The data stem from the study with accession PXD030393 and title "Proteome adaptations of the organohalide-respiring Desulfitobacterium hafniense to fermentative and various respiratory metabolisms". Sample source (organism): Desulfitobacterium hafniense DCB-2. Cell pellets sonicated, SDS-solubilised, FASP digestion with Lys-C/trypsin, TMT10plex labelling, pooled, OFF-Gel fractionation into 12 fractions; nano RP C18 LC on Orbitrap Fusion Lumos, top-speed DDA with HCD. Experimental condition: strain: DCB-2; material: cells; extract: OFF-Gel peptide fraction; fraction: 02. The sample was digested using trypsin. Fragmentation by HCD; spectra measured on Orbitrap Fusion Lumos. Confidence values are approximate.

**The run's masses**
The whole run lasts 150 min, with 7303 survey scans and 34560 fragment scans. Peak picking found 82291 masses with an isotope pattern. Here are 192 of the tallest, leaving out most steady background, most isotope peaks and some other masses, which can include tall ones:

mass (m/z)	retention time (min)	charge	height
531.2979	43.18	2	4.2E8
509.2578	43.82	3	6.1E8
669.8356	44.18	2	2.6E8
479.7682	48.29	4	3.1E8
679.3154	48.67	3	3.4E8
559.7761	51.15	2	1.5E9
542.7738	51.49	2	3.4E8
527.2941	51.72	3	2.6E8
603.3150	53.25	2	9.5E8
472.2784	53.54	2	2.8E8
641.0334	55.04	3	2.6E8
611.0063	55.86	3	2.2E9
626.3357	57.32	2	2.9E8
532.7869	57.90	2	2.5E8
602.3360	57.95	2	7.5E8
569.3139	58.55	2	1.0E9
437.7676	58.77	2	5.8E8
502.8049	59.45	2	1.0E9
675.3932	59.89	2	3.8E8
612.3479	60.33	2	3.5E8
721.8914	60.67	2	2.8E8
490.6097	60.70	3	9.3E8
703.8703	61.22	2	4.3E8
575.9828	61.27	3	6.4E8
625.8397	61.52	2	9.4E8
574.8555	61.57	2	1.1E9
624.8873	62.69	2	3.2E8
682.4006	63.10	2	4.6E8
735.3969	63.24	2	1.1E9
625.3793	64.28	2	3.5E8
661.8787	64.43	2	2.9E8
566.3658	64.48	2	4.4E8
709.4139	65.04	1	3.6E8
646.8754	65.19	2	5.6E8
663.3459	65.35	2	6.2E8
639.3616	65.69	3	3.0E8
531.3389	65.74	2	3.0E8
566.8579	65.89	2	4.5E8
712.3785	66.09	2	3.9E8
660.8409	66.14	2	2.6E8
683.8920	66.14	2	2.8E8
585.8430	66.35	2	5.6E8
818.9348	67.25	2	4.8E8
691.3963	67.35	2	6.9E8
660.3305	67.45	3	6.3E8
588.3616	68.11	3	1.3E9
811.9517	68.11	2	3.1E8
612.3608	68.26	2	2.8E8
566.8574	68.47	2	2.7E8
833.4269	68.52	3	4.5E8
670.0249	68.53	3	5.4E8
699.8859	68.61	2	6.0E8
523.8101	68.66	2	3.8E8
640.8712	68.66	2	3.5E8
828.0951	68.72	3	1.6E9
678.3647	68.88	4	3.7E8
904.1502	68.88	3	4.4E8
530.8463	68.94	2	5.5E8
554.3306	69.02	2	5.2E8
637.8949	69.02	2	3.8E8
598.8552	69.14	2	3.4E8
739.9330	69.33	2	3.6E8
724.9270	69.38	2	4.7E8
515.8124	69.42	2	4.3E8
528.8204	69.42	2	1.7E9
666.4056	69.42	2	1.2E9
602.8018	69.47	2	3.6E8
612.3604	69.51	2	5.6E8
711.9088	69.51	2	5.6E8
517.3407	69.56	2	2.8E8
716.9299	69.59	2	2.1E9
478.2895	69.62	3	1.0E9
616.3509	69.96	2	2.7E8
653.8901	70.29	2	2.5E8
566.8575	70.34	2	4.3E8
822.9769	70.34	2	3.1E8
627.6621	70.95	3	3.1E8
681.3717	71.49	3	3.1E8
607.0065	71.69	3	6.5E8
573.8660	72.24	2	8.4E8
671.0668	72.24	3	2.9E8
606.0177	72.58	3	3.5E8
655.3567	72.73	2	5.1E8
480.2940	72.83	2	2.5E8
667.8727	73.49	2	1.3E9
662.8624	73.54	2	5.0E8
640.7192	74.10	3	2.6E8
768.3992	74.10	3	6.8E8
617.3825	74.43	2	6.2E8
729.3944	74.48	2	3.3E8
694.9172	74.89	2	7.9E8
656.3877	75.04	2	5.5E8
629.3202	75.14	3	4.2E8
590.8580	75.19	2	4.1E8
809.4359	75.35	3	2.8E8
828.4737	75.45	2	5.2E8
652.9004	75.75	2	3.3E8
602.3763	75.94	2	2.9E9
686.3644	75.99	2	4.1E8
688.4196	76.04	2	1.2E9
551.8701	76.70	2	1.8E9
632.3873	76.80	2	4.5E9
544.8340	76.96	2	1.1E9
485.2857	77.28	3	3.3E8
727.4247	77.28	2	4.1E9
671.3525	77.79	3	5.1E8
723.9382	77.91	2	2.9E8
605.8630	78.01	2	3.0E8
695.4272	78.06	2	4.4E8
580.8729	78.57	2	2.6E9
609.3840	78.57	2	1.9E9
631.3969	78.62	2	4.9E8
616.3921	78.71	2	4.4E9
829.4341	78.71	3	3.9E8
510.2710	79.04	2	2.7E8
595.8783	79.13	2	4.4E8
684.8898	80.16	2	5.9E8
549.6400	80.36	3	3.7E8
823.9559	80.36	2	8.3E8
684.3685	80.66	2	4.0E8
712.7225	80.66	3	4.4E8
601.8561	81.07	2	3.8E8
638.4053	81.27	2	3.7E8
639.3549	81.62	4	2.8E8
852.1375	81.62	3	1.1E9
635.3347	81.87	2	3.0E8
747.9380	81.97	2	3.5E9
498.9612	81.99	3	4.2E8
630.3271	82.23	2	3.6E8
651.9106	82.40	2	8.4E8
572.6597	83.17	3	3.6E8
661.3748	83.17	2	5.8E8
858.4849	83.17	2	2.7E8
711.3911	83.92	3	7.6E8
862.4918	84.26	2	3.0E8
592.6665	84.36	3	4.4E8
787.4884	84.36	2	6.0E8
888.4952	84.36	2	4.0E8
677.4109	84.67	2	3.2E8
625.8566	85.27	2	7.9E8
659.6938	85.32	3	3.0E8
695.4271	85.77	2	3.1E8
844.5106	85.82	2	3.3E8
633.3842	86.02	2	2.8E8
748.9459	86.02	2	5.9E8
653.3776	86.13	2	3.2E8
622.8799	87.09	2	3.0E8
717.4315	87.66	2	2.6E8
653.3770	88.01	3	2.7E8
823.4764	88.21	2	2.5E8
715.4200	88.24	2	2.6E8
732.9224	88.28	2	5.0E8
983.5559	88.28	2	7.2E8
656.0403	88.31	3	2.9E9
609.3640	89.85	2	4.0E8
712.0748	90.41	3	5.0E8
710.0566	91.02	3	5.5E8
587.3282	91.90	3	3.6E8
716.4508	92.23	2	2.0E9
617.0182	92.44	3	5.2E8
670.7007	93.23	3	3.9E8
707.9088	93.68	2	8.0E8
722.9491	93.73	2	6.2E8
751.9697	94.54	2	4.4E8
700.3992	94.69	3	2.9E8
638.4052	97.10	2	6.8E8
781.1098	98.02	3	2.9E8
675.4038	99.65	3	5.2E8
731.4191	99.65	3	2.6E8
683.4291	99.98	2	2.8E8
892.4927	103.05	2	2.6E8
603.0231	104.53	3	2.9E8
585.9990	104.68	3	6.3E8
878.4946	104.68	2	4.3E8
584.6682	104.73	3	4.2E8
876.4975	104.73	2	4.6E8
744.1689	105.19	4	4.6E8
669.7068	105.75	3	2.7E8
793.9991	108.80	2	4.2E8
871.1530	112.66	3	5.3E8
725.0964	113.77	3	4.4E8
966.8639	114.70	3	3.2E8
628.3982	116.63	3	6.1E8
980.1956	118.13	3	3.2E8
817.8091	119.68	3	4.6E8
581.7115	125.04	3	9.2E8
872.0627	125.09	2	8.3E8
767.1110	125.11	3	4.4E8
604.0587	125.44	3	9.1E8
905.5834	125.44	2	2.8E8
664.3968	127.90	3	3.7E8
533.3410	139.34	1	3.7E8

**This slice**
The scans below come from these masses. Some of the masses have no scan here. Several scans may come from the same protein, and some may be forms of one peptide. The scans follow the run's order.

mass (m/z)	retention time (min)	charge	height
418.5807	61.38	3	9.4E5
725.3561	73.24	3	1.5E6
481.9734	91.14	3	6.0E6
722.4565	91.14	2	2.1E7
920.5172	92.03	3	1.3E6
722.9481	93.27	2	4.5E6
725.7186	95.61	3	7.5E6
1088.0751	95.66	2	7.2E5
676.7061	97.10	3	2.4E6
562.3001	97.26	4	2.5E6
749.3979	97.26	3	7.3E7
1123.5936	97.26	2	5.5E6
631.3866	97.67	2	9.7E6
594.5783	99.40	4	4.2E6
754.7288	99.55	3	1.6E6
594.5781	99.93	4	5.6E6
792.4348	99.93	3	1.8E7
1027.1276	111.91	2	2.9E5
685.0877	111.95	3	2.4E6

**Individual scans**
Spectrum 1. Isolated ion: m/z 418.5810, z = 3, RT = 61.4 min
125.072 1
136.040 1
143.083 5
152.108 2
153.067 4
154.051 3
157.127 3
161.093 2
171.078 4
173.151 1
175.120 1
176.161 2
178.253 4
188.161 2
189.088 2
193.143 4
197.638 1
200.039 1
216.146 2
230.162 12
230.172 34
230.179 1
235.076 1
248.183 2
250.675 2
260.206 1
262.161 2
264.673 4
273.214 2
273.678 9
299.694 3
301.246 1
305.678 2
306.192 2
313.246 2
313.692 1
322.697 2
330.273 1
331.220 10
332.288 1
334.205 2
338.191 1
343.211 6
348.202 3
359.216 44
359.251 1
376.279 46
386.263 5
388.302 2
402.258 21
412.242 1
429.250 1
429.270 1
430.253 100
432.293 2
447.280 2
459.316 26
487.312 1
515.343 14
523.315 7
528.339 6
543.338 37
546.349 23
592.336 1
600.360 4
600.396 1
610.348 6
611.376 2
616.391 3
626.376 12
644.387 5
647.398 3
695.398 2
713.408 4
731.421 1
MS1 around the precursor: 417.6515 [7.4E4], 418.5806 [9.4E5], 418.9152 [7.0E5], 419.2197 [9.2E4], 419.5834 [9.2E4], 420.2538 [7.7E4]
Putative IDs:
1. (+229.16)-EALTSM(+15.99)K(+229.16): very strong
From: Formate--tetrahydrofolate ligase 1 (fhs1, Q251P8)
Identified fragments:
  161.093 internal TS-CO
  171.078 internal TS-H2O
  189.088 internal TS
  230.162 y2-CH4SO²⁺
  230.172 tag ion
  235.076 internal SM(+15.99)
  262.161 y2²⁺
  273.678 y3-CH4SO²⁺
  305.678 y3²⁺
  331.220 a1
  359.216 b1
  359.251 y1-NH3
  376.279 y1
  402.258 a2
  412.242 b2-H2O
  430.253 b2
  459.316 y2-CH4SO
  515.343 a3
  523.315 y2
  543.338 b3
  546.349 y3-CH4SO
  592.336 y3-H2O
  610.348 y3
  616.391 a4
  626.376 b4-H2O
  644.387 b4
  647.398 y4-CH4SO
  713.408 b5-H2O
  731.421 b5

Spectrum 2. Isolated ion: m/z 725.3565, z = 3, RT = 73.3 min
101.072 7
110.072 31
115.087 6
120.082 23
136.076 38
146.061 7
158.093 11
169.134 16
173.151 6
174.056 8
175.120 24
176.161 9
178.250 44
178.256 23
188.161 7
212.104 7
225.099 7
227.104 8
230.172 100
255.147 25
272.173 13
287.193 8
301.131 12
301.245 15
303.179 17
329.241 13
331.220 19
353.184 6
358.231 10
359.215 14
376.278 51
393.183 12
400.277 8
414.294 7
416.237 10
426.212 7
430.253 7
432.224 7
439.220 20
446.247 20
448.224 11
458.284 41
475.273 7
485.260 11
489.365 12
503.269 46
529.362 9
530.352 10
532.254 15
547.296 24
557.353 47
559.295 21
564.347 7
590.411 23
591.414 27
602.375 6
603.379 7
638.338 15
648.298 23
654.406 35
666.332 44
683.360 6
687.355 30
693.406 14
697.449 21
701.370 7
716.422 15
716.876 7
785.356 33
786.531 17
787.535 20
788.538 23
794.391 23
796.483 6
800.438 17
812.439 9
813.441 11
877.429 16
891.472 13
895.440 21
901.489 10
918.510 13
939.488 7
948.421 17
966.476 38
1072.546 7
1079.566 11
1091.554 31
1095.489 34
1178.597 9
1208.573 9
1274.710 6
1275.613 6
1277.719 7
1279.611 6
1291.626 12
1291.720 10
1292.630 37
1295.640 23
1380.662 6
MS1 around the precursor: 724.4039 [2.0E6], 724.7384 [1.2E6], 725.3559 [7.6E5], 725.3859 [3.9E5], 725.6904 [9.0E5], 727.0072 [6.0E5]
Putative IDs:
1. (+229.16)-GESYQTAIFYHSEEQR: very strong
From: Multifunctional fusion protein (msrB, Q24XD9)
Identified fragments:
  101.072 Imm-Q
  110.072 Imm-H
  120.082 Imm-F
  136.076 Imm-Y
  158.093 y1-NH3
  175.120 y1
  230.172 tag ion
  287.193 b1
  303.179 y2
  393.183 y6²⁺
  416.237 b2
  432.224 y3
  475.273 a3
  485.260 b3-H2O
  503.269 b3
  638.338 a4
  648.298 y5
  666.332 b4
  785.356 y6
  794.391 b5
  877.429 b6-H2O
  895.440 b6
  948.421 y7
  966.476 b7
  1079.566 b8
  1095.489 y8
  1208.573 y9
  1279.611 y10
  1380.662 y11
Likely co-fragmented peptide: (+229.16)-TDTPPASGNANEPVTIK(+229.16) [z=3] - y1 376.278, b2 446.247, y2 489.365, b3 547.296, y3 590.411, y5 786.531, b6 812.439

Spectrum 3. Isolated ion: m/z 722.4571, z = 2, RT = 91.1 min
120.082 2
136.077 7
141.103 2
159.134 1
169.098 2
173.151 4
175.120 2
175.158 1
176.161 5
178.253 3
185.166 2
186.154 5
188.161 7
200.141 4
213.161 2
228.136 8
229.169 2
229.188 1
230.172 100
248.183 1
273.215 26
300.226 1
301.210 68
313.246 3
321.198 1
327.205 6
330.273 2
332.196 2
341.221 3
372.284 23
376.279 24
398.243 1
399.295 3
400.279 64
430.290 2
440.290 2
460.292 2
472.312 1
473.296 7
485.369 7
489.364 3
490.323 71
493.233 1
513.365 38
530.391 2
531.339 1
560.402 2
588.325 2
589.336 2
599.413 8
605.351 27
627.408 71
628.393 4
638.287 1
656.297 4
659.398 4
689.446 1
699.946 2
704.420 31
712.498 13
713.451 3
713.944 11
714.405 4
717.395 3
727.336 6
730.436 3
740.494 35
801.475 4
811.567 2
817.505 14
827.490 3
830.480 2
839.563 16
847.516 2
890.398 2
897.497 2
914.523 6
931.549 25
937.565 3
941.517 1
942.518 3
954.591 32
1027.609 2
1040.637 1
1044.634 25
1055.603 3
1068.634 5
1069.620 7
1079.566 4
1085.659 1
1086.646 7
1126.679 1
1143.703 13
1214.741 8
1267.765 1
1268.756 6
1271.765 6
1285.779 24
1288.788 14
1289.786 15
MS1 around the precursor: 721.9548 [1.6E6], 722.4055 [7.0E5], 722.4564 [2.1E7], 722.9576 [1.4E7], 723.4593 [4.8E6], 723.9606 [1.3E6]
Putative IDs:
1. (+229.16)-AVLNIVDNK(+229.16): very strong
From: Formate--tetrahydrofolate ligase 1 (fhs1, Q251P8)
Identified fragments:
  185.166 internal VL-CO
  200.141 internal LN-CO
  213.161 internal VL
  228.136 internal LN
  230.172 tag ion
  273.215 a1
  301.210 b1
  327.205 internal VLN
  341.221 internal LNI
  372.284 a2
  376.279 y1
  400.279 b2
  440.290 internal VLNI
  472.312 y2-H2O
  473.296 y2-NH3
  485.369 a3
  490.323 y2
  513.365 b3
  588.325 y3-NH3
  599.413 a4
  605.351 y3
  627.408 b4
  704.420 y4
  712.498 a5
  713.451 parent-H2O²⁺
  713.944 parent-NH3²⁺
  740.494 b5
  811.567 a6
  817.505 y5
  839.563 b6
  914.523 y6-NH3
  931.549 y6
  937.565 b7-NH3
  954.591 b7
  1027.609 y7-NH3
  1040.637 a8
  1044.634 y7
  1068.634 b8
  1126.679 y8-NH3
  1143.703 y8
Likely co-fragmented peptide: (+229.16)-SITQAAYDPAASAEALK(+229.16) [z=3] - b2 430.290, y2 489.364, b3 531.339, y3 560.402, b4 659.398, y4 689.446, b5 730.436, b6 801.475, y6 847.516, b8 1079.566, y9 1086.646

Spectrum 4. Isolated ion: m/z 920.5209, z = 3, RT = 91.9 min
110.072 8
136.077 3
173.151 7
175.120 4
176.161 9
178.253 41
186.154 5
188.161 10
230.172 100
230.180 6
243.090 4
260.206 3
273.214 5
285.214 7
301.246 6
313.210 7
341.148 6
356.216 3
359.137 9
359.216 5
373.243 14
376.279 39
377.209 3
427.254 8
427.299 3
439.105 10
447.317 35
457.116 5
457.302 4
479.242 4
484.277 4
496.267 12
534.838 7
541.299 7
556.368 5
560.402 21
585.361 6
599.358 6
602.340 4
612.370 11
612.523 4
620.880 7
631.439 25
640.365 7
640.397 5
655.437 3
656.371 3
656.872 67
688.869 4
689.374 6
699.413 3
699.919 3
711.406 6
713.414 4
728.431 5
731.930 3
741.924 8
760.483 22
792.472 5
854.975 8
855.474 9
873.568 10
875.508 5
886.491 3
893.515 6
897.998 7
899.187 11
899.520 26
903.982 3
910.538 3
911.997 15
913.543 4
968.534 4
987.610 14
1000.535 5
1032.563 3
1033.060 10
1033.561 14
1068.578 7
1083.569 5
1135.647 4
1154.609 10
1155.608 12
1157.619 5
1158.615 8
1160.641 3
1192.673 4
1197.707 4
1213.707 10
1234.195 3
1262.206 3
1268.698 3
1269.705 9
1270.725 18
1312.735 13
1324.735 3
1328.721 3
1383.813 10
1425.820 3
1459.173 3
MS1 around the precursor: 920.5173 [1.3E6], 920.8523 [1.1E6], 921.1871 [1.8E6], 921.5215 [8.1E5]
Putative IDs:
1. (+229.16)-M(+15.99)NGGVAK(+229.16)EDLGPENLEALAK(+229.16): very strong
From: Formate--tetrahydrofolate ligase 1 (fhs1, Q251P8)
Identified fragments:
  230.172 tag ion
  341.148 internal PEN
  376.279 y1
  377.209 b1
  427.254 b2-CH4SO
  447.317 y2
  484.277 b3-CH4SO
  541.299 b4-CH4SO
  560.402 y3
  602.340 internal K(+229.16)ED
  631.439 y4
  640.365 b5-CH4SO
  688.869 b9²⁺
  711.406 b6-CH4SO
  760.483 y5
  873.568 y6
  899.187 parent-CH4SO³⁺
  899.520 parent-CH4SO³⁺ iso1
  987.610 y7
  1000.535 b15²⁺
  1197.707 b8-CH4SO
  1213.707 y9
  1270.725 y10
  1312.735 b9-CH4SO
  1383.813 y11
  1425.820 b10-CH4SO

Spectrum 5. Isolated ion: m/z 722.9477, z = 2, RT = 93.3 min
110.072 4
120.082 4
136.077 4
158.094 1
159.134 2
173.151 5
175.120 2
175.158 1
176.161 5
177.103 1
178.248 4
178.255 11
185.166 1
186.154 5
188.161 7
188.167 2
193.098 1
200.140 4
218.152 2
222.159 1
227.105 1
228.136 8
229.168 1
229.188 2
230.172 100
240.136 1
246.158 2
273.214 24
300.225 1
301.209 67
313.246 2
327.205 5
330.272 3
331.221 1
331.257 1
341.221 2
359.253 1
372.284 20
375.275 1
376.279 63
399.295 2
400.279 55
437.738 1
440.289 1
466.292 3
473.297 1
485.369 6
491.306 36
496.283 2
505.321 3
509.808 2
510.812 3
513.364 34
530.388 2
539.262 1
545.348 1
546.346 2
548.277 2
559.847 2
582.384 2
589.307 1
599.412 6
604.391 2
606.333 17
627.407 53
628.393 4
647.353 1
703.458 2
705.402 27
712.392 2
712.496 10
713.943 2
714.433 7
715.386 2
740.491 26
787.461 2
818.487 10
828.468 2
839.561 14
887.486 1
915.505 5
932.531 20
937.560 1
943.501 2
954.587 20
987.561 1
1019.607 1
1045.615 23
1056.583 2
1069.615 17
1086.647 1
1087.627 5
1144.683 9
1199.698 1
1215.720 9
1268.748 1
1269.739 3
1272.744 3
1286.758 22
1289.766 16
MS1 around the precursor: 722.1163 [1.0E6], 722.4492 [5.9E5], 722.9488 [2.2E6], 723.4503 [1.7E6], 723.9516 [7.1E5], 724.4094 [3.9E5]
Compared with scan 3, this peptide measures about 0.98 Da heavier. Recurring here: that scan's b1, b2, b3, b4, b5, b6, b7 and y1. Shifted by that mass: scan 3's b8 to 1069.615, y2 to 491.306, y3 to 606.333, y4 to 705.402, y5 to 818.487.
Putative IDs:
1. (+229.16)-AVLNIVDN(+0.98)K(+229.16): very strong
From: Formate--tetrahydrofolate ligase 1 (fhs1, Q251P8)
Identified fragments:
  200.140 internal LN-CO
  228.136 internal LN
  230.172 tag ion
  273.214 a1
  301.209 b1
  327.205 internal VLN
  341.221 internal LNI
  359.253 y1-NH3
  372.284 a2
  376.279 y1
  400.279 b2
  440.289 internal VLNI
  473.297 y2-H2O
  485.369 a3
  491.306 y2
  513.364 b3
  589.307 y3-NH3
  599.412 a4
  606.333 y3
  627.407 b4
  705.402 y4
  712.496 a5
  713.943 parent-H2O²⁺
  714.433 parent-NH3²⁺
  740.491 b5
  818.487 y5
  839.561 b6
  915.505 y6-NH3
  932.531 y6
  937.560 b7-NH3
  954.587 b7
  1045.615 y7
  1069.615 b8
  1144.683 y8

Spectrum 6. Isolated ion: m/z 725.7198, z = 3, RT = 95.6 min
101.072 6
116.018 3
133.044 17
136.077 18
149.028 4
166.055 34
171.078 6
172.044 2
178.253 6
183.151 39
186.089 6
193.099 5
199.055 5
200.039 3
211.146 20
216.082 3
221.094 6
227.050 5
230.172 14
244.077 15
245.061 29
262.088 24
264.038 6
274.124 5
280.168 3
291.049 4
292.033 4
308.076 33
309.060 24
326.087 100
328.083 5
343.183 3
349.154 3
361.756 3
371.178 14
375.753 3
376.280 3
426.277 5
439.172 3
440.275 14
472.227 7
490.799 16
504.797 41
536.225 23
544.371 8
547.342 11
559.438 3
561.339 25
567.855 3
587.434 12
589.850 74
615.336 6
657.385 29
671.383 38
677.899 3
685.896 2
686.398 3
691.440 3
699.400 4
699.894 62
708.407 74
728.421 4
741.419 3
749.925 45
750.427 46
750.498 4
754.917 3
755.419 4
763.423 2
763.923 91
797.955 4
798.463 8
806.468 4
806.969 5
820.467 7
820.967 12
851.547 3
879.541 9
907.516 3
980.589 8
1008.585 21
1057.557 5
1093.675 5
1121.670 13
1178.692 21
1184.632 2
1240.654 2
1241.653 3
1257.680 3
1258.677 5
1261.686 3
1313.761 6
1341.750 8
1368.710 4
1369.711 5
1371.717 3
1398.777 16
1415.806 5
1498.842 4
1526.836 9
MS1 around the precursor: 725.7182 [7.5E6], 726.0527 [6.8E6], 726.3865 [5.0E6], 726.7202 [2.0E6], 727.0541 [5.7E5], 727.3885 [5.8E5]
Putative IDs:
1. (+229.16)-K(+229.16)YEELGYGQLPIC(+57.02)M(+15.99): very strong
From: Formate--tetrahydrofolate ligase 1 (fhs1, Q251P8)
Identified fragments:
  101.072 Imm-Q
  133.044 Imm-C(cam)
  136.077 Imm-Y
  166.055 y1
  183.151 internal LP-CO
  186.089 internal GQ
  193.099 internal GY-CO
  211.146 internal LP
  221.094 internal GY
  230.172 tag ion
  262.088 y2-CH4SO
  274.124 internal IC(+57.02)
  308.076 y2-H2O
  326.087 y2
  349.154 internal YGQ
  371.178 internal PIC(+57.02)
  375.753 b2²⁺
  439.172 y3
  440.275 b3²⁺
  472.227 y4-CH4SO
  504.797 b4²⁺
  536.225 y4
  559.438 a1
  561.339 b5²⁺
  587.434 b1
  589.850 b6²⁺
  671.383 b7²⁺
  699.894 b8²⁺
  750.498 b2
  754.917 b9-H2O²⁺
  755.419 b9-H2O²⁺ iso1
  763.923 b9²⁺
  820.467 b10²⁺
  820.967 b10²⁺ iso1
  851.547 a3
  879.541 b3
  980.589 a4
  1008.585 b4
  1093.675 a5
  1121.670 b5
  1178.692 b6
  1313.761 a7
  1341.750 b7
  1398.777 b8
  1498.842 a9
  1526.836 b9

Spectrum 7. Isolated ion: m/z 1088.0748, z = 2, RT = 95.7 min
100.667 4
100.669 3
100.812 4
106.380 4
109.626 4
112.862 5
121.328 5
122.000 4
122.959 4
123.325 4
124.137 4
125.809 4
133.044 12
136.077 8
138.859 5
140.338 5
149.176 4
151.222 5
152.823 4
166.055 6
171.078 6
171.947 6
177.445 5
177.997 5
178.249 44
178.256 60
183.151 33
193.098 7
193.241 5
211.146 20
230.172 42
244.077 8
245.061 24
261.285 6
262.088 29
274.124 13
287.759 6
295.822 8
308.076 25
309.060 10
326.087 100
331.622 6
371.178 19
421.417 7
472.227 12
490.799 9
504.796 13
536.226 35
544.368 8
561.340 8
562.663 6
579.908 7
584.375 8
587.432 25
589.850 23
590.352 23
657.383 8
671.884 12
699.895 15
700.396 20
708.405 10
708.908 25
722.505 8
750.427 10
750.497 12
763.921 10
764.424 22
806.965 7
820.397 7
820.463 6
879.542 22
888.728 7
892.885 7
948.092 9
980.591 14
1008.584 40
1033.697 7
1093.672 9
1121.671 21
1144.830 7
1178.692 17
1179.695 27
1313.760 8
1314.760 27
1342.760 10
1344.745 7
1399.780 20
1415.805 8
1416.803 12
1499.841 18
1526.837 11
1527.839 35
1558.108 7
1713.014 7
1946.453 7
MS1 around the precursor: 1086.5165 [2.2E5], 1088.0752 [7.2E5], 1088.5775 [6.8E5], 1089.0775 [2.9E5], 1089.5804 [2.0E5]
The same neutral mass as scan 6, in a different charge state and at about the same time. Recurring here: scan 6's b6, b8²⁺, b9, b9²⁺, b10²⁺, y1, y2 and y4.
Putative IDs:
1. (+229.16)-K(+229.16)YEELGYGQLPIC(+57.02)M(+15.99): very strong
From: Formate--tetrahydrofolate ligase 1 (fhs1, Q251P8)
Identified fragments:
  133.044 Imm-C(cam)
  136.077 Imm-Y
  166.055 y1
  230.172 tag ion
  262.088 y2-CH4SO
  308.076 y2-H2O
  326.087 y2
  371.178 internal PIC(+57.02)
  472.227 y4-CH4SO
  536.226 y4
  587.432 b1
  699.895 b8²⁺
  700.396 b8²⁺ iso1
  722.505 a2
  750.497 b2
  763.921 b9²⁺
  820.463 b10²⁺
  879.542 b3
  980.591 a4
  1008.584 b4
  1093.672 a5
  1121.671 b5
  1178.692 b6
  1526.837 b9

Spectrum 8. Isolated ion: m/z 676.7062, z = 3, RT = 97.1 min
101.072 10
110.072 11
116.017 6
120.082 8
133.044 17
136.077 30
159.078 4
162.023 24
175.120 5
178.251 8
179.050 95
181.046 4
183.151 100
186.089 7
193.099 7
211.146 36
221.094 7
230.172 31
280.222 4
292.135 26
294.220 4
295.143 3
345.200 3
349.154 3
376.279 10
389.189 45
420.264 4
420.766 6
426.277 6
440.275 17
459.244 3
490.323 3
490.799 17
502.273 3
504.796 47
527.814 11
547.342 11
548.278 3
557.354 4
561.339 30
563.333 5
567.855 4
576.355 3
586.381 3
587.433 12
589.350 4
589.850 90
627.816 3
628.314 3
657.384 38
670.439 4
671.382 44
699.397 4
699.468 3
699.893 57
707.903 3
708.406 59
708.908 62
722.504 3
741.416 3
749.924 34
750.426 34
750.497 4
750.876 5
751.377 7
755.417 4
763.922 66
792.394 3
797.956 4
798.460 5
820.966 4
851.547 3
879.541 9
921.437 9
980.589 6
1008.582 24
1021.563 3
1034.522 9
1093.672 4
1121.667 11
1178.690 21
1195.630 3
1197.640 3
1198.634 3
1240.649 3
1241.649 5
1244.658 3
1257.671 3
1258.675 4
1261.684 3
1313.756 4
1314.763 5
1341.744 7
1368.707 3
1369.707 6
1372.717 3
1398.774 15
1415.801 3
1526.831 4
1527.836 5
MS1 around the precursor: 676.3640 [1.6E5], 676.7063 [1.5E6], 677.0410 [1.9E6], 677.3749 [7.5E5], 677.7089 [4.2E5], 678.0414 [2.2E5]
Compared with scan 7, this peptide measures about 147.04 Da lighter. Recurring here: that scan's b2, b3, b4, b5, b6, b8²⁺, b9 and b9²⁺. Shifted by that mass: scan 7's y2 to 179.050 (y1 here), y4 to 389.189 (y3 here).
Putative IDs:
1. (+229.16)-K(+229.16)YEELGYGQLPIC(+57.02): very strong
From: Formate--tetrahydrofolate ligase 1 (fhs1, Q251P8)
Identified fragments:
  101.072 Imm-Q
  133.044 Imm-C(cam)
  136.077 Imm-Y
  179.050 y1
  183.151 internal LP-CO
  186.089 internal GQ
  193.099 internal GY-CO
  211.146 internal LP
  221.094 internal GY
  230.172 tag ion
  292.135 y2
  294.220 b1²⁺
  349.154 internal YGQ
  389.189 y3
  440.275 b3²⁺
  502.273 y4
  504.796 b4²⁺
  561.339 b5²⁺
  587.433 b1
  589.850 b6²⁺
  671.382 b7²⁺
  699.893 b8²⁺
  722.504 a2
  750.497 b2
  763.922 b9²⁺
  851.547 a3
  879.541 b3
  980.589 a4
  1008.582 b4
  1093.672 a5
  1121.667 b5
  1178.690 b6
  1398.774 b8
  1526.831 b9
  1527.836 b9 iso1

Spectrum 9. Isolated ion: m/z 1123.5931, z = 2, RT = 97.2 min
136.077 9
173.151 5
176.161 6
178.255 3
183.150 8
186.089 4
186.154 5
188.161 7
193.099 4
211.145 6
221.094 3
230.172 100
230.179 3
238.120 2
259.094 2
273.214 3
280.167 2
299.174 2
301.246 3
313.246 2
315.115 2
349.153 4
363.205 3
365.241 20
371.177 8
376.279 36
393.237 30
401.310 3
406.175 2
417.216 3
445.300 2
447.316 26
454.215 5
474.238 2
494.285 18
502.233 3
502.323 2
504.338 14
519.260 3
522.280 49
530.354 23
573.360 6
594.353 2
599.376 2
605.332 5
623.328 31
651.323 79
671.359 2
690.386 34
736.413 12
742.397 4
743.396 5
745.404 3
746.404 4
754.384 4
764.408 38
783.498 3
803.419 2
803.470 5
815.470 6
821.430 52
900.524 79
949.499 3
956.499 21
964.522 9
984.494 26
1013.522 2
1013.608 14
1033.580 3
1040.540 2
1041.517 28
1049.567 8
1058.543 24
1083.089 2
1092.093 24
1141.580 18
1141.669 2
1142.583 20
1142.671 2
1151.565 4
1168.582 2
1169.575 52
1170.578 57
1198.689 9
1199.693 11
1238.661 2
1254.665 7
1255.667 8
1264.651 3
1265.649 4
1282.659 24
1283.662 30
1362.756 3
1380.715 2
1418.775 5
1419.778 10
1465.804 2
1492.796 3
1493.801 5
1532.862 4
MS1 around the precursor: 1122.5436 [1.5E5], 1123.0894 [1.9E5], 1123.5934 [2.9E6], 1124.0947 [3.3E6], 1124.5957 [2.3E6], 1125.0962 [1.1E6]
Putative IDs:
1. (+229.16)-YEELGYGQLPIC(+57.02)M(+15.99)AK(+229.16): very strong
From: Formate--tetrahydrofolate ligase 1 (fhs1, Q251P8)
Identified fragments:
  136.077 Imm-Y
  183.150 internal LP-CO
  186.089 internal GQ
  193.099 internal GY-CO
  211.145 internal LP
  221.094 internal GY
  230.172 tag ion
  259.094 internal EE
  299.174 internal GQL
  349.153 internal YGQ
  365.241 a1
  371.177 internal PIC(+57.02)
  376.279 y1
  393.237 b1
  406.175 internal GYGQ
  447.316 y2
  494.285 a2
  522.280 b2
  530.354 y3-CH4SO
  594.353 y3
  623.328 a3
  651.323 b3
  690.386 y4-CH4SO
  736.413 a4
  746.404 b4-H2O
  754.384 y4
  764.408 b4
  803.419 b5-H2O
  803.470 y5-CH4SO
  821.430 b5
  900.524 y6-CH4SO
  956.499 a6
  964.522 y6
  984.494 b6
  1013.522 a7
  1013.608 y7-CH4SO
  1041.517 b7
  1141.580 a8
  1141.669 y8-CH4SO
  1142.583 a8 iso1
  1142.671 y8-CH4SO iso1
  1151.565 b8-H2O
  1169.575 b8
  1170.578 b8 iso1
  1198.689 y9-CH4SO
  1199.693 y9-CH4SO iso1
  1254.665 a9
  1255.667 a9 iso1
  1264.651 b9-H2O
  1282.659 b9
  1283.662 b9 iso1
  1418.775 y11-CH4SO
  1492.796 b11
  1493.801 b11 iso1

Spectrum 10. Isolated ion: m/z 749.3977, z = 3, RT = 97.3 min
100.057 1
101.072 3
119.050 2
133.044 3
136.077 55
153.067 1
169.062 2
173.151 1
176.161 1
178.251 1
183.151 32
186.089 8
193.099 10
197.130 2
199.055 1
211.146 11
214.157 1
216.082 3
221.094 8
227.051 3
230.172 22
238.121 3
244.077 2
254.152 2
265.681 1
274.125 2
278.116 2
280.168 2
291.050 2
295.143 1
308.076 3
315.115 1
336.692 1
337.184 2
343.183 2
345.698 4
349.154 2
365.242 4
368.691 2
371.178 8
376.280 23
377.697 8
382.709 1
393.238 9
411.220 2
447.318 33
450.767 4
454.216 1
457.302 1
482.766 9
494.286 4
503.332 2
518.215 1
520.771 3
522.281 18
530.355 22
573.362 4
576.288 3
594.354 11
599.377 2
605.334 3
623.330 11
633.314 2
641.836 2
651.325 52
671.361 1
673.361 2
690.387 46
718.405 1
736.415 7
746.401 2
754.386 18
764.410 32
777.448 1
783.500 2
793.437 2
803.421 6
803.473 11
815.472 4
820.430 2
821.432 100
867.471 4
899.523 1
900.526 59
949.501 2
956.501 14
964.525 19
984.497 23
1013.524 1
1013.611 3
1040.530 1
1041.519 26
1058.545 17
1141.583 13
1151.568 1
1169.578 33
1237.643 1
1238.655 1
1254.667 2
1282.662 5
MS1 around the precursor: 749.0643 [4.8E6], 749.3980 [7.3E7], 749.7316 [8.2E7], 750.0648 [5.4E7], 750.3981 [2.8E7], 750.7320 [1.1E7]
The same neutral mass as scan 9, at another charge and at about the same time. Recurring here: scan 9's b7, b8, b9, y1, y2, y3, y4 and y6.
Putative IDs:
1. (+229.16)-YEELGYGQLPIC(+57.02)M(+15.99)AK(+229.16): very strong
From: Formate--tetrahydrofolate ligase 1 (fhs1, Q251P8)
Identified fragments:
  101.072 Imm-Q
  133.044 Imm-C(cam)
  136.077 Imm-Y
  183.151 internal LP-CO
  186.089 internal GQ
  193.099 internal GY-CO
  211.146 internal LP
  221.094 internal GY
  230.172 tag ion
  274.125 internal IC(+57.02)
  278.116 internal GYG
  308.076 internal C(+57.02)M(+15.99)
  345.698 y4-CH4SO²⁺
  349.154 internal YGQ
  365.242 a1
  371.178 internal PIC(+57.02)
  376.280 y1
  377.697 y4²⁺
  393.238 b1
  447.318 y2
  450.767 y6-CH4SO²⁺
  482.766 y6²⁺
  494.286 a2
  518.215 internal PIC(+57.02)M(+15.99)
  522.281 b2
  530.355 y3-CH4SO
  594.354 y3
  623.330 a3
  633.314 b3-H2O
  651.325 b3
  690.387 y4-CH4SO
  736.415 a4
  746.401 b4-H2O
  754.386 y4
  764.410 b4
  793.437 a5
  803.421 b5-H2O
  803.473 y5-CH4SO
  821.432 b5
  867.471 y5
  900.526 y6-CH4SO
  956.501 a6
  964.525 y6
  984.497 b6
  1013.524 a7
  1013.611 y7-CH4SO
  1041.519 b7
  1141.583 a8
  1151.568 b8-H2O
  1169.578 b8
  1254.667 a9
  1282.662 b9

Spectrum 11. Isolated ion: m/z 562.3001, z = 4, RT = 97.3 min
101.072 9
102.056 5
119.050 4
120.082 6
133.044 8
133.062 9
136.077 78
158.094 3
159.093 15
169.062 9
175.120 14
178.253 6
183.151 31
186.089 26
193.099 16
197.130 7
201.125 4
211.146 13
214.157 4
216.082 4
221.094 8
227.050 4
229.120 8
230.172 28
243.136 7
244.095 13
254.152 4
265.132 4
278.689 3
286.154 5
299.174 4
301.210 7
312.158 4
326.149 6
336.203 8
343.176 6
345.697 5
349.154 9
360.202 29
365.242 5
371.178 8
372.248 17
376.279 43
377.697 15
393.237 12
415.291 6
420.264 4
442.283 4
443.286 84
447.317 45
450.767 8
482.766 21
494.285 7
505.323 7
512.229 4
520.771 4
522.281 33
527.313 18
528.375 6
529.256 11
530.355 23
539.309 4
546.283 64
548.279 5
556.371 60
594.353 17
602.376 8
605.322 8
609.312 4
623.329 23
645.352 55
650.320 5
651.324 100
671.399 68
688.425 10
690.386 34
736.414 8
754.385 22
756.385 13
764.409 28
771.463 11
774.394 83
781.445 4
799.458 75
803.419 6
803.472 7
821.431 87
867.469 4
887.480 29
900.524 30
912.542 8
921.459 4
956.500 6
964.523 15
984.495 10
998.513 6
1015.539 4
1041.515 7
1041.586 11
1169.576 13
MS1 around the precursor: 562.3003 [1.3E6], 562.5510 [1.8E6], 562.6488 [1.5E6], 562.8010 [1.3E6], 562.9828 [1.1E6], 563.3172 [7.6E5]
The same neutral mass as scan 10, at another charge and at about the same time. Shared peaks include scan 10's y1, y2, y3, y4, y4²⁺, y5, y6 and y6²⁺.
Putative IDs:
1. (+229.16)-YEELGYGQLPIC(+57.02)M(+15.99)AK(+229.16): very strong
From: Formate--tetrahydrofolate ligase 1 (fhs1, Q251P8)
Identified fragments:
  101.072 Imm-Q
  102.056 Imm-E
  133.044 Imm-C(cam)
  136.077 Imm-Y
  230.172 tag ion
  299.174 internal GQL
  345.697 y4-CH4SO²⁺
  349.154 internal YGQ
  365.242 a1
  371.178 internal PIC(+57.02)
  376.279 y1
  377.697 y4²⁺
  393.237 b1
  447.317 y2
  450.767 y6-CH4SO²⁺
  482.766 y6²⁺
  494.285 a2
  522.281 b2
  530.355 y3-CH4SO
  539.309 y7²⁺
  594.353 y3
  623.329 a3
  651.324 b3
  690.386 y4-CH4SO
  736.414 a4
  754.385 y4
  764.409 b4
  803.419 b5-H2O
  803.472 y5-CH4SO
  821.431 b5
  867.469 y5
  900.524 y6-CH4SO
  956.500 a6
  964.523 y6
  984.495 b6
  1041.515 b7
  1169.576 b8
Likely co-fragmented peptide: (+229.16)-AAAIDQLEVWGQR [z=3] - y1 175.120, y3 360.202, b2 372.248, b3 443.286, y4 546.283, b4 556.371, y5 645.352, b5 671.399, y6 774.394, b6 799.458, y7 887.480, b7 912.542, y8 1015.539, b8 1041.586

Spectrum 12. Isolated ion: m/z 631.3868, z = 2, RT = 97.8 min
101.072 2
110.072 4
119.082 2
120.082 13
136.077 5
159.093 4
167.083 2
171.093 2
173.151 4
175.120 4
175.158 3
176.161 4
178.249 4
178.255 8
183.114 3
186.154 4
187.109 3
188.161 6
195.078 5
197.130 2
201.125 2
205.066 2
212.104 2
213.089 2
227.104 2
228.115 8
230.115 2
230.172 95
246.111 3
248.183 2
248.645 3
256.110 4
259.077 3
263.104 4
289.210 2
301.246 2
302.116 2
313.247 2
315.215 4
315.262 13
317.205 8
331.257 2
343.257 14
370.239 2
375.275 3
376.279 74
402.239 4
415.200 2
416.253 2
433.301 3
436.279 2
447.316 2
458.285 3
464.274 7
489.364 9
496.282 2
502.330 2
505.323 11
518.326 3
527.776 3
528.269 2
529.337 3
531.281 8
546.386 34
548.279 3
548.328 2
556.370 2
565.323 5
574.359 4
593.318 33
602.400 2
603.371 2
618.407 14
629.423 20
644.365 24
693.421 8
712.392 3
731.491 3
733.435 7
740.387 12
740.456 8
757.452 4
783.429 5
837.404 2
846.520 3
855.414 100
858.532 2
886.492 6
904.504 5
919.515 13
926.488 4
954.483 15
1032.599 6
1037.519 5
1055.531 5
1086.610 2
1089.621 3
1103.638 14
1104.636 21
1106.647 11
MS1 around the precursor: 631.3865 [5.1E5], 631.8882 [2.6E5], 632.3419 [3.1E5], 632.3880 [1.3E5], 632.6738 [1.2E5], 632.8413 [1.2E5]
Putative IDs: unassigned

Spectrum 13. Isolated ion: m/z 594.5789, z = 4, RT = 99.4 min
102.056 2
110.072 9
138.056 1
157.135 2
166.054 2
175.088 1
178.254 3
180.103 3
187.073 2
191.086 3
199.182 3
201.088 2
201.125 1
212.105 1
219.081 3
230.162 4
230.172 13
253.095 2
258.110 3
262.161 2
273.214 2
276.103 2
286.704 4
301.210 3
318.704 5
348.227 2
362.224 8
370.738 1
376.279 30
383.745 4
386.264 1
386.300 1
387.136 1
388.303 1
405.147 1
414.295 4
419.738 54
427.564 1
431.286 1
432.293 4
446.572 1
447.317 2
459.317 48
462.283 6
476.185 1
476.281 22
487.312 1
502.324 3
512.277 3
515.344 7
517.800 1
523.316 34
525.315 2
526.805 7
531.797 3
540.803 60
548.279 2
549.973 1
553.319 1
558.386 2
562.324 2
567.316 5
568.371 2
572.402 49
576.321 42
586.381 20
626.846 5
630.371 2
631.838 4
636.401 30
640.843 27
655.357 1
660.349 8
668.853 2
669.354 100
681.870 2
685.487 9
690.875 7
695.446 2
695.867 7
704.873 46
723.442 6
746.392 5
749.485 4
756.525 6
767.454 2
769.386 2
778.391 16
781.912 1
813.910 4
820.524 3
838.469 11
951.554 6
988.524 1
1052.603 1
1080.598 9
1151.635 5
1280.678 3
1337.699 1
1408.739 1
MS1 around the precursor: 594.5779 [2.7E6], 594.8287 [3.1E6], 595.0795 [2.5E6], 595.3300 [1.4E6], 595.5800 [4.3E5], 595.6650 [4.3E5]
Putative IDs:
1. (+229.16)-AITAHDLEAEGAM(+15.99)ALLM(+15.99)K(+229.16): very strong
From: Formate--tetrahydrofolate ligase 1 (fhs1, Q251P8)
Identified fragments:
  102.056 Imm-E
  110.072 Imm-H
  187.073 internal EG
  191.086 internal AM(+15.99)-CO
  201.088 internal EA
  219.081 internal AM(+15.99)
  230.162 y2-CH4SO²⁺
  230.172 tag ion
  253.095 internal HD
  258.110 internal AEG
  262.161 y2²⁺
  273.214 a1
  276.103 internal GAM(+15.99)
  286.704 y3-CH4SO²⁺
  301.210 b1
  318.704 y3²⁺
  362.224 b5²⁺
  376.279 y1
  386.300 a2
  405.147 internal EGAM(+15.99)
  414.295 b2
  419.738 b6²⁺
  459.317 y2-CH4SO
  476.281 b7²⁺
  515.344 b3
  523.316 y2
  531.797 b8-H2O²⁺
  540.803 b8²⁺
  558.386 a4
  567.316 b9-H2O²⁺
  568.371 b4-H2O
  572.402 y3-CH4SO
  576.321 b9²⁺
  586.381 b4
  631.838 b10-H2O²⁺
  636.401 y3
  640.843 b10²⁺
  660.349 b11-H2O²⁺
  669.354 b11²⁺
  685.487 y4-CH4SO
  695.446 a5
  695.867 b12-H2O²⁺
  704.873 b12²⁺
  723.442 b5
  749.485 y4
  756.525 y5-CH4SO
  769.386 b13-H2O²⁺
  778.391 b13²⁺
  813.910 b14²⁺
  820.524 y5
  838.469 b6
  951.554 b7
  1052.603 a8
  1080.598 b8
  1151.635 b9
  1280.678 b10
  1337.699 b11
  1408.739 b12

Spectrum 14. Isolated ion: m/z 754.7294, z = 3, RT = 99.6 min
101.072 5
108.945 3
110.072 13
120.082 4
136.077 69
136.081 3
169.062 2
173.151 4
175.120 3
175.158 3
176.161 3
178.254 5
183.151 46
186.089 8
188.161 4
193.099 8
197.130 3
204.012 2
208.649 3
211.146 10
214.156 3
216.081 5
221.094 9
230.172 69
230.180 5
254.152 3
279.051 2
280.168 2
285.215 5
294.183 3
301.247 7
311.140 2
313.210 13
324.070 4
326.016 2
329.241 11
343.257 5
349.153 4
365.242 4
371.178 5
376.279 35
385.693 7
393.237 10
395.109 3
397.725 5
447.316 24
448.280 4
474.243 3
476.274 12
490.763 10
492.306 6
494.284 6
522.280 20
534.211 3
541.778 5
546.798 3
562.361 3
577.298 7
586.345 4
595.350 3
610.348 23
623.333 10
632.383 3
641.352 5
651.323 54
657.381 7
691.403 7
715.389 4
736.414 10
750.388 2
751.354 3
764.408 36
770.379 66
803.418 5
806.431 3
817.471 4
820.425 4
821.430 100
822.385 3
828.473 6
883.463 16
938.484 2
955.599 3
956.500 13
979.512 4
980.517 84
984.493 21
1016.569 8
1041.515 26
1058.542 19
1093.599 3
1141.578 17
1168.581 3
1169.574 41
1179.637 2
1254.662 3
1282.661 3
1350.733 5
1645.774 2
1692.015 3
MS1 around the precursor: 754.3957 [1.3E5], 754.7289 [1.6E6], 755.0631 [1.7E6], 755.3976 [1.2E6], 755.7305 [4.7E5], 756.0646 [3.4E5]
Compared with scan 9, the neutral mass is about 15.99 Da heavier. The peaks in common include scan 9's b4, b5, b6, b7, b8, b9, y1 and y2. Shifted by that mass: scan 9's y3 to 610.348, y4 to 770.379, y6 to 980.517.
Putative IDs:
1. (+229.16)-YEELGYGQLPIC(+57.02)M(+31.99)AK(+229.16): strong
From: Formate--tetrahydrofolate ligase 1 (fhs1, Q251P8)
Identified fragments:
  101.072 Imm-Q
  136.077 Imm-Y
  183.151 internal LP-CO
  186.089 internal GQ
  193.099 internal GY-CO
  211.146 internal LP
  221.094 internal GY
  230.172 tag ion
  324.070 internal C(+57.02)M(+31.99)
  349.153 internal YGQ
  365.242 a1
  371.178 internal PIC(+57.02)
  376.279 y1
  385.693 y4²⁺
  393.237 b1
  395.109 internal C(+57.02)M(+31.99)A
  447.316 y2
  490.763 y6²⁺
  494.284 a2
  522.280 b2
  534.211 internal PIC(+57.02)M(+31.99)
  610.348 y3
  623.333 a3
  651.323 b3
  736.414 a4
  764.408 b4
  770.379 y4
  803.418 b5-H2O
  806.431 y12²⁺
  821.430 b5
  883.463 y5
  956.500 a6
  980.517 y6
  984.493 b6
  1041.515 b7
  1093.599 y7
  1141.578 a8
  1169.574 b8
  1254.662 a9
  1282.661 b9

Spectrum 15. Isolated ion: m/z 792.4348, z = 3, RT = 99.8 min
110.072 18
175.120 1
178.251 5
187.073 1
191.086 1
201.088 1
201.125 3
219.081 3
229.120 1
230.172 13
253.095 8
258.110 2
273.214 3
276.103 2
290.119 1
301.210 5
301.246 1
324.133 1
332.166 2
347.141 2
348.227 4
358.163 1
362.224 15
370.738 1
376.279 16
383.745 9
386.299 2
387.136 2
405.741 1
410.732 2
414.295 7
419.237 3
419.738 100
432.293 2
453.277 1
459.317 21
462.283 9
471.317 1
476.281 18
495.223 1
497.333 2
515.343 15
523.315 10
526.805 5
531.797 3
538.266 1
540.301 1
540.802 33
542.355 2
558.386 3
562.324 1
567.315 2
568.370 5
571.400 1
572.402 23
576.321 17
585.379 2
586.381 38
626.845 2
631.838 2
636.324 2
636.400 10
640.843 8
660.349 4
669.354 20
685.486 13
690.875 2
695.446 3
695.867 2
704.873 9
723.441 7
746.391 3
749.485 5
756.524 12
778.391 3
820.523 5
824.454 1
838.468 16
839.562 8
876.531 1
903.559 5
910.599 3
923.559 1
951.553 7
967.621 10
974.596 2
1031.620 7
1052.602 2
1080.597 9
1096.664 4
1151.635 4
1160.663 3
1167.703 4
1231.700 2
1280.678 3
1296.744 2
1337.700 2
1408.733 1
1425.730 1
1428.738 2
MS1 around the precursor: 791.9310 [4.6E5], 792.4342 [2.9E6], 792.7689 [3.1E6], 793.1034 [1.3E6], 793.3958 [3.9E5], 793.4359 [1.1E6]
Same neutral mass as scan 13, at another charge and at about the same time. The peaks in common include that scan's b12, b12²⁺, b13²⁺, y1, y2, y3, y4 and y5.
Putative IDs:
1. (+229.16)-AITAHDLEAEGAM(+15.99)ALLM(+15.99)K(+229.16): very strong
From: Formate--tetrahydrofolate ligase 1 (fhs1, Q251P8)
Identified fragments:
  110.072 Imm-H
  187.073 internal EG
  191.086 internal AM(+15.99)-CO
  201.088 internal EA
  201.125 internal DL-CO
  219.081 internal AM(+15.99)
  229.120 internal DL
  230.172 tag ion
  253.095 internal HD
  258.110 internal AEG
  273.214 a1
  276.103 internal GAM(+15.99)
  290.119 internal AM(+15.99)A
  301.210 b1
  324.133 internal AHD
  332.166 internal M(+15.99)AL
  347.141 internal GAM(+15.99)A
  358.163 internal DLE
  362.224 b5²⁺
  376.279 y1
  386.299 a2
  410.732 b6-H2O²⁺
  414.295 b2
  419.738 b6²⁺
  459.317 y2-CH4SO
  476.281 b7²⁺
  495.223 internal HDLE
  497.333 b3-H2O
  515.343 b3
  523.315 y2
  531.797 b8-H2O²⁺
  540.802 b8²⁺
  558.386 a4
  567.315 b9-H2O²⁺
  568.370 b4-H2O
  572.402 y3-CH4SO
  576.321 b9²⁺
  586.381 b4
  631.838 b10-H2O²⁺
  636.400 y3
  640.843 b10²⁺
  660.349 b11-H2O²⁺
  669.354 b11²⁺
  685.486 y4-CH4SO
  695.446 a5
  695.867 b12-H2O²⁺
  704.873 b12²⁺
  723.441 b5
  749.485 y4
  756.524 y5-CH4SO
  778.391 b13²⁺
  820.523 y5
  838.468 b6
  903.559 y6-CH4SO
  923.559 a7
  951.553 b7
  974.596 y7-CH4SO
  1031.620 y8-CH4SO
  1052.602 a8
  1080.597 b8
  1151.635 b9
  1160.663 y9-CH4SO
  1231.700 y10-CH4SO
  1280.678 b10
  1337.700 b11
  1408.733 b12

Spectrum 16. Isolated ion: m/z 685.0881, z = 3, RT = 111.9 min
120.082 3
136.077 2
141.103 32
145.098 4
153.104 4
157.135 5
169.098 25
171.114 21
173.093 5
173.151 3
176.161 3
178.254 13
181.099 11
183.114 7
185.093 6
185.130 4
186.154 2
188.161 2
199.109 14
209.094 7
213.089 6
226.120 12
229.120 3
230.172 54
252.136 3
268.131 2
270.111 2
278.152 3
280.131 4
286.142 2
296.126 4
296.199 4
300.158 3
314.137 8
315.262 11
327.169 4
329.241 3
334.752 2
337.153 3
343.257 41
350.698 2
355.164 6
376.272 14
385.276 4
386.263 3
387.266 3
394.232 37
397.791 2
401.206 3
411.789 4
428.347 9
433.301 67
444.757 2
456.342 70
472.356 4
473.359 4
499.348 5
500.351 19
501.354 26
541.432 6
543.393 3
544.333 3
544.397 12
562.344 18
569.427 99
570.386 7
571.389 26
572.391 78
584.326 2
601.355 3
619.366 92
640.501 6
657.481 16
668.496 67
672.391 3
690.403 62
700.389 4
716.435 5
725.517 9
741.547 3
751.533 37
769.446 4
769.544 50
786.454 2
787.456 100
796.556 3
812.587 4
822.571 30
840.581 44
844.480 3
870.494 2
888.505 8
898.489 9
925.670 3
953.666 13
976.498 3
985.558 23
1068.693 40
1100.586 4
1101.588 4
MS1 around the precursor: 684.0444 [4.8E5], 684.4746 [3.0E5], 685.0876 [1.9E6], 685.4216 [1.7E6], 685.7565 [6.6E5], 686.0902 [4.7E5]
Putative IDs:
1. (+229.16)-LILVTAIN(+0.98)PTPAGEGK(+229.16): very strong
From: Formate--tetrahydrofolate ligase 1 (fhs1, Q251P8) (or a close relative)
Identified fragments:
  141.103 internal PA-CO
  145.098 internal TA-CO
  157.135 internal AI-CO
  169.098 internal PA
  171.114 internal PT-CO
  173.093 internal TA
  181.099 internal PT-H2O
  185.093 internal N(+0.98)P-CO
  185.130 internal AI
  199.109 internal PT
  213.089 internal N(+0.98)P
  226.120 internal PAG
  229.120 internal IN(+0.98)
  230.172 tag ion
  296.126 internal N(+0.98)PT-H2O
  300.158 internal AIN(+0.98)
  314.137 internal N(+0.98)PT
  315.262 a1
  327.169 internal TPAG
  343.257 b1
  355.164 internal PAGE
  394.232 y6²⁺
  401.206 internal TAIN(+0.98)
  428.347 a2
  433.301 y2
  444.757 y7²⁺
  456.342 b2
  541.432 a3
  544.333 y3-H2O
  562.344 y3
  569.427 b3
  601.355 y4-H2O
  619.366 y4
  640.501 a4
  668.496 b4
  672.391 y5-H2O
  690.403 y5
  741.547 a5
  751.533 b5-H2O
  769.446 y6-H2O
  769.544 b5
  787.456 y6
  812.587 a6
  822.571 b6-H2O
  840.581 b6
  870.494 y7-H2O
  888.505 y7
  925.670 a7
  953.666 b7
  985.558 y8
  1068.693 b8
  1100.586 y9
  1101.588 y9 iso1

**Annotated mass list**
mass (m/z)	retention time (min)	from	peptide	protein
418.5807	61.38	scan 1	(+229.16)-EALTSM(+15.99)K(+229.16)	fhs1
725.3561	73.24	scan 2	(+229.16)-GESYQTAIFYHSEEQR	msrB
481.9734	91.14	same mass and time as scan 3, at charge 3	(+229.16)-AVLNIVDNK(+229.16)	fhs1
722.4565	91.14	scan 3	(+229.16)-AVLNIVDNK(+229.16)	fhs1
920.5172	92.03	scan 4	(+229.16)-M(+15.99)NGGVAK(+229.16)EDLGPENLEALAK(+229.16)	fhs1
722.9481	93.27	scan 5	(+229.16)-AVLNIVDN(+0.98)K(+229.16)	fhs1
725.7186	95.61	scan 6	(+229.16)-K(+229.16)YEELGYGQLPIC(+57.02)M(+15.99)	fhs1
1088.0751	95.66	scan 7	(+229.16)-K(+229.16)YEELGYGQLPIC(+57.02)M(+15.99)	fhs1
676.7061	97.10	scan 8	(+229.16)-K(+229.16)YEELGYGQLPIC(+57.02)	fhs1
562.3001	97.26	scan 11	(+229.16)-YEELGYGQLPIC(+57.02)M(+15.99)AK(+229.16)	fhs1
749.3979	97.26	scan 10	(+229.16)-YEELGYGQLPIC(+57.02)M(+15.99)AK(+229.16)	fhs1
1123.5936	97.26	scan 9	(+229.16)-YEELGYGQLPIC(+57.02)M(+15.99)AK(+229.16)	fhs1
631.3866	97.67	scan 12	unknown	-
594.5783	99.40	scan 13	(+229.16)-AITAHDLEAEGAM(+15.99)ALLM(+15.99)K(+229.16)	fhs1
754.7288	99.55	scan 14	(+229.16)-YEELGYGQLPIC(+57.02)M(+31.99)AK(+229.16)	fhs1
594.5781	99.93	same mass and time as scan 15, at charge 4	(+229.16)-AITAHDLEAEGAM(+15.99)ALLM(+15.99)K(+229.16)	fhs1
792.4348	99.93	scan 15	(+229.16)-AITAHDLEAEGAM(+15.99)ALLM(+15.99)K(+229.16)	fhs1
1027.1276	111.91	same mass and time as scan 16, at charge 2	(+229.16)-LILVTAIN(+0.98)PTPAGEGK(+229.16)	fhs1 (or a close relative)
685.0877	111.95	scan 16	(+229.16)-LILVTAIN(+0.98)PTPAGEGK(+229.16)	fhs1 (or a close relative)

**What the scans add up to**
- Scans 1, 3, 4, 5, 6, 7, 8, 9, 10, 11, 13, 14, 15 and 16: 8 peptides of Formate--tetrahydrofolate ligase 1 (fhs1, Q251P8). These scans cover residues 56-71, 232-249, 336-355, 422-430 and 466-488 of its 556 residues. 1 of the peptides could also come from a close relative.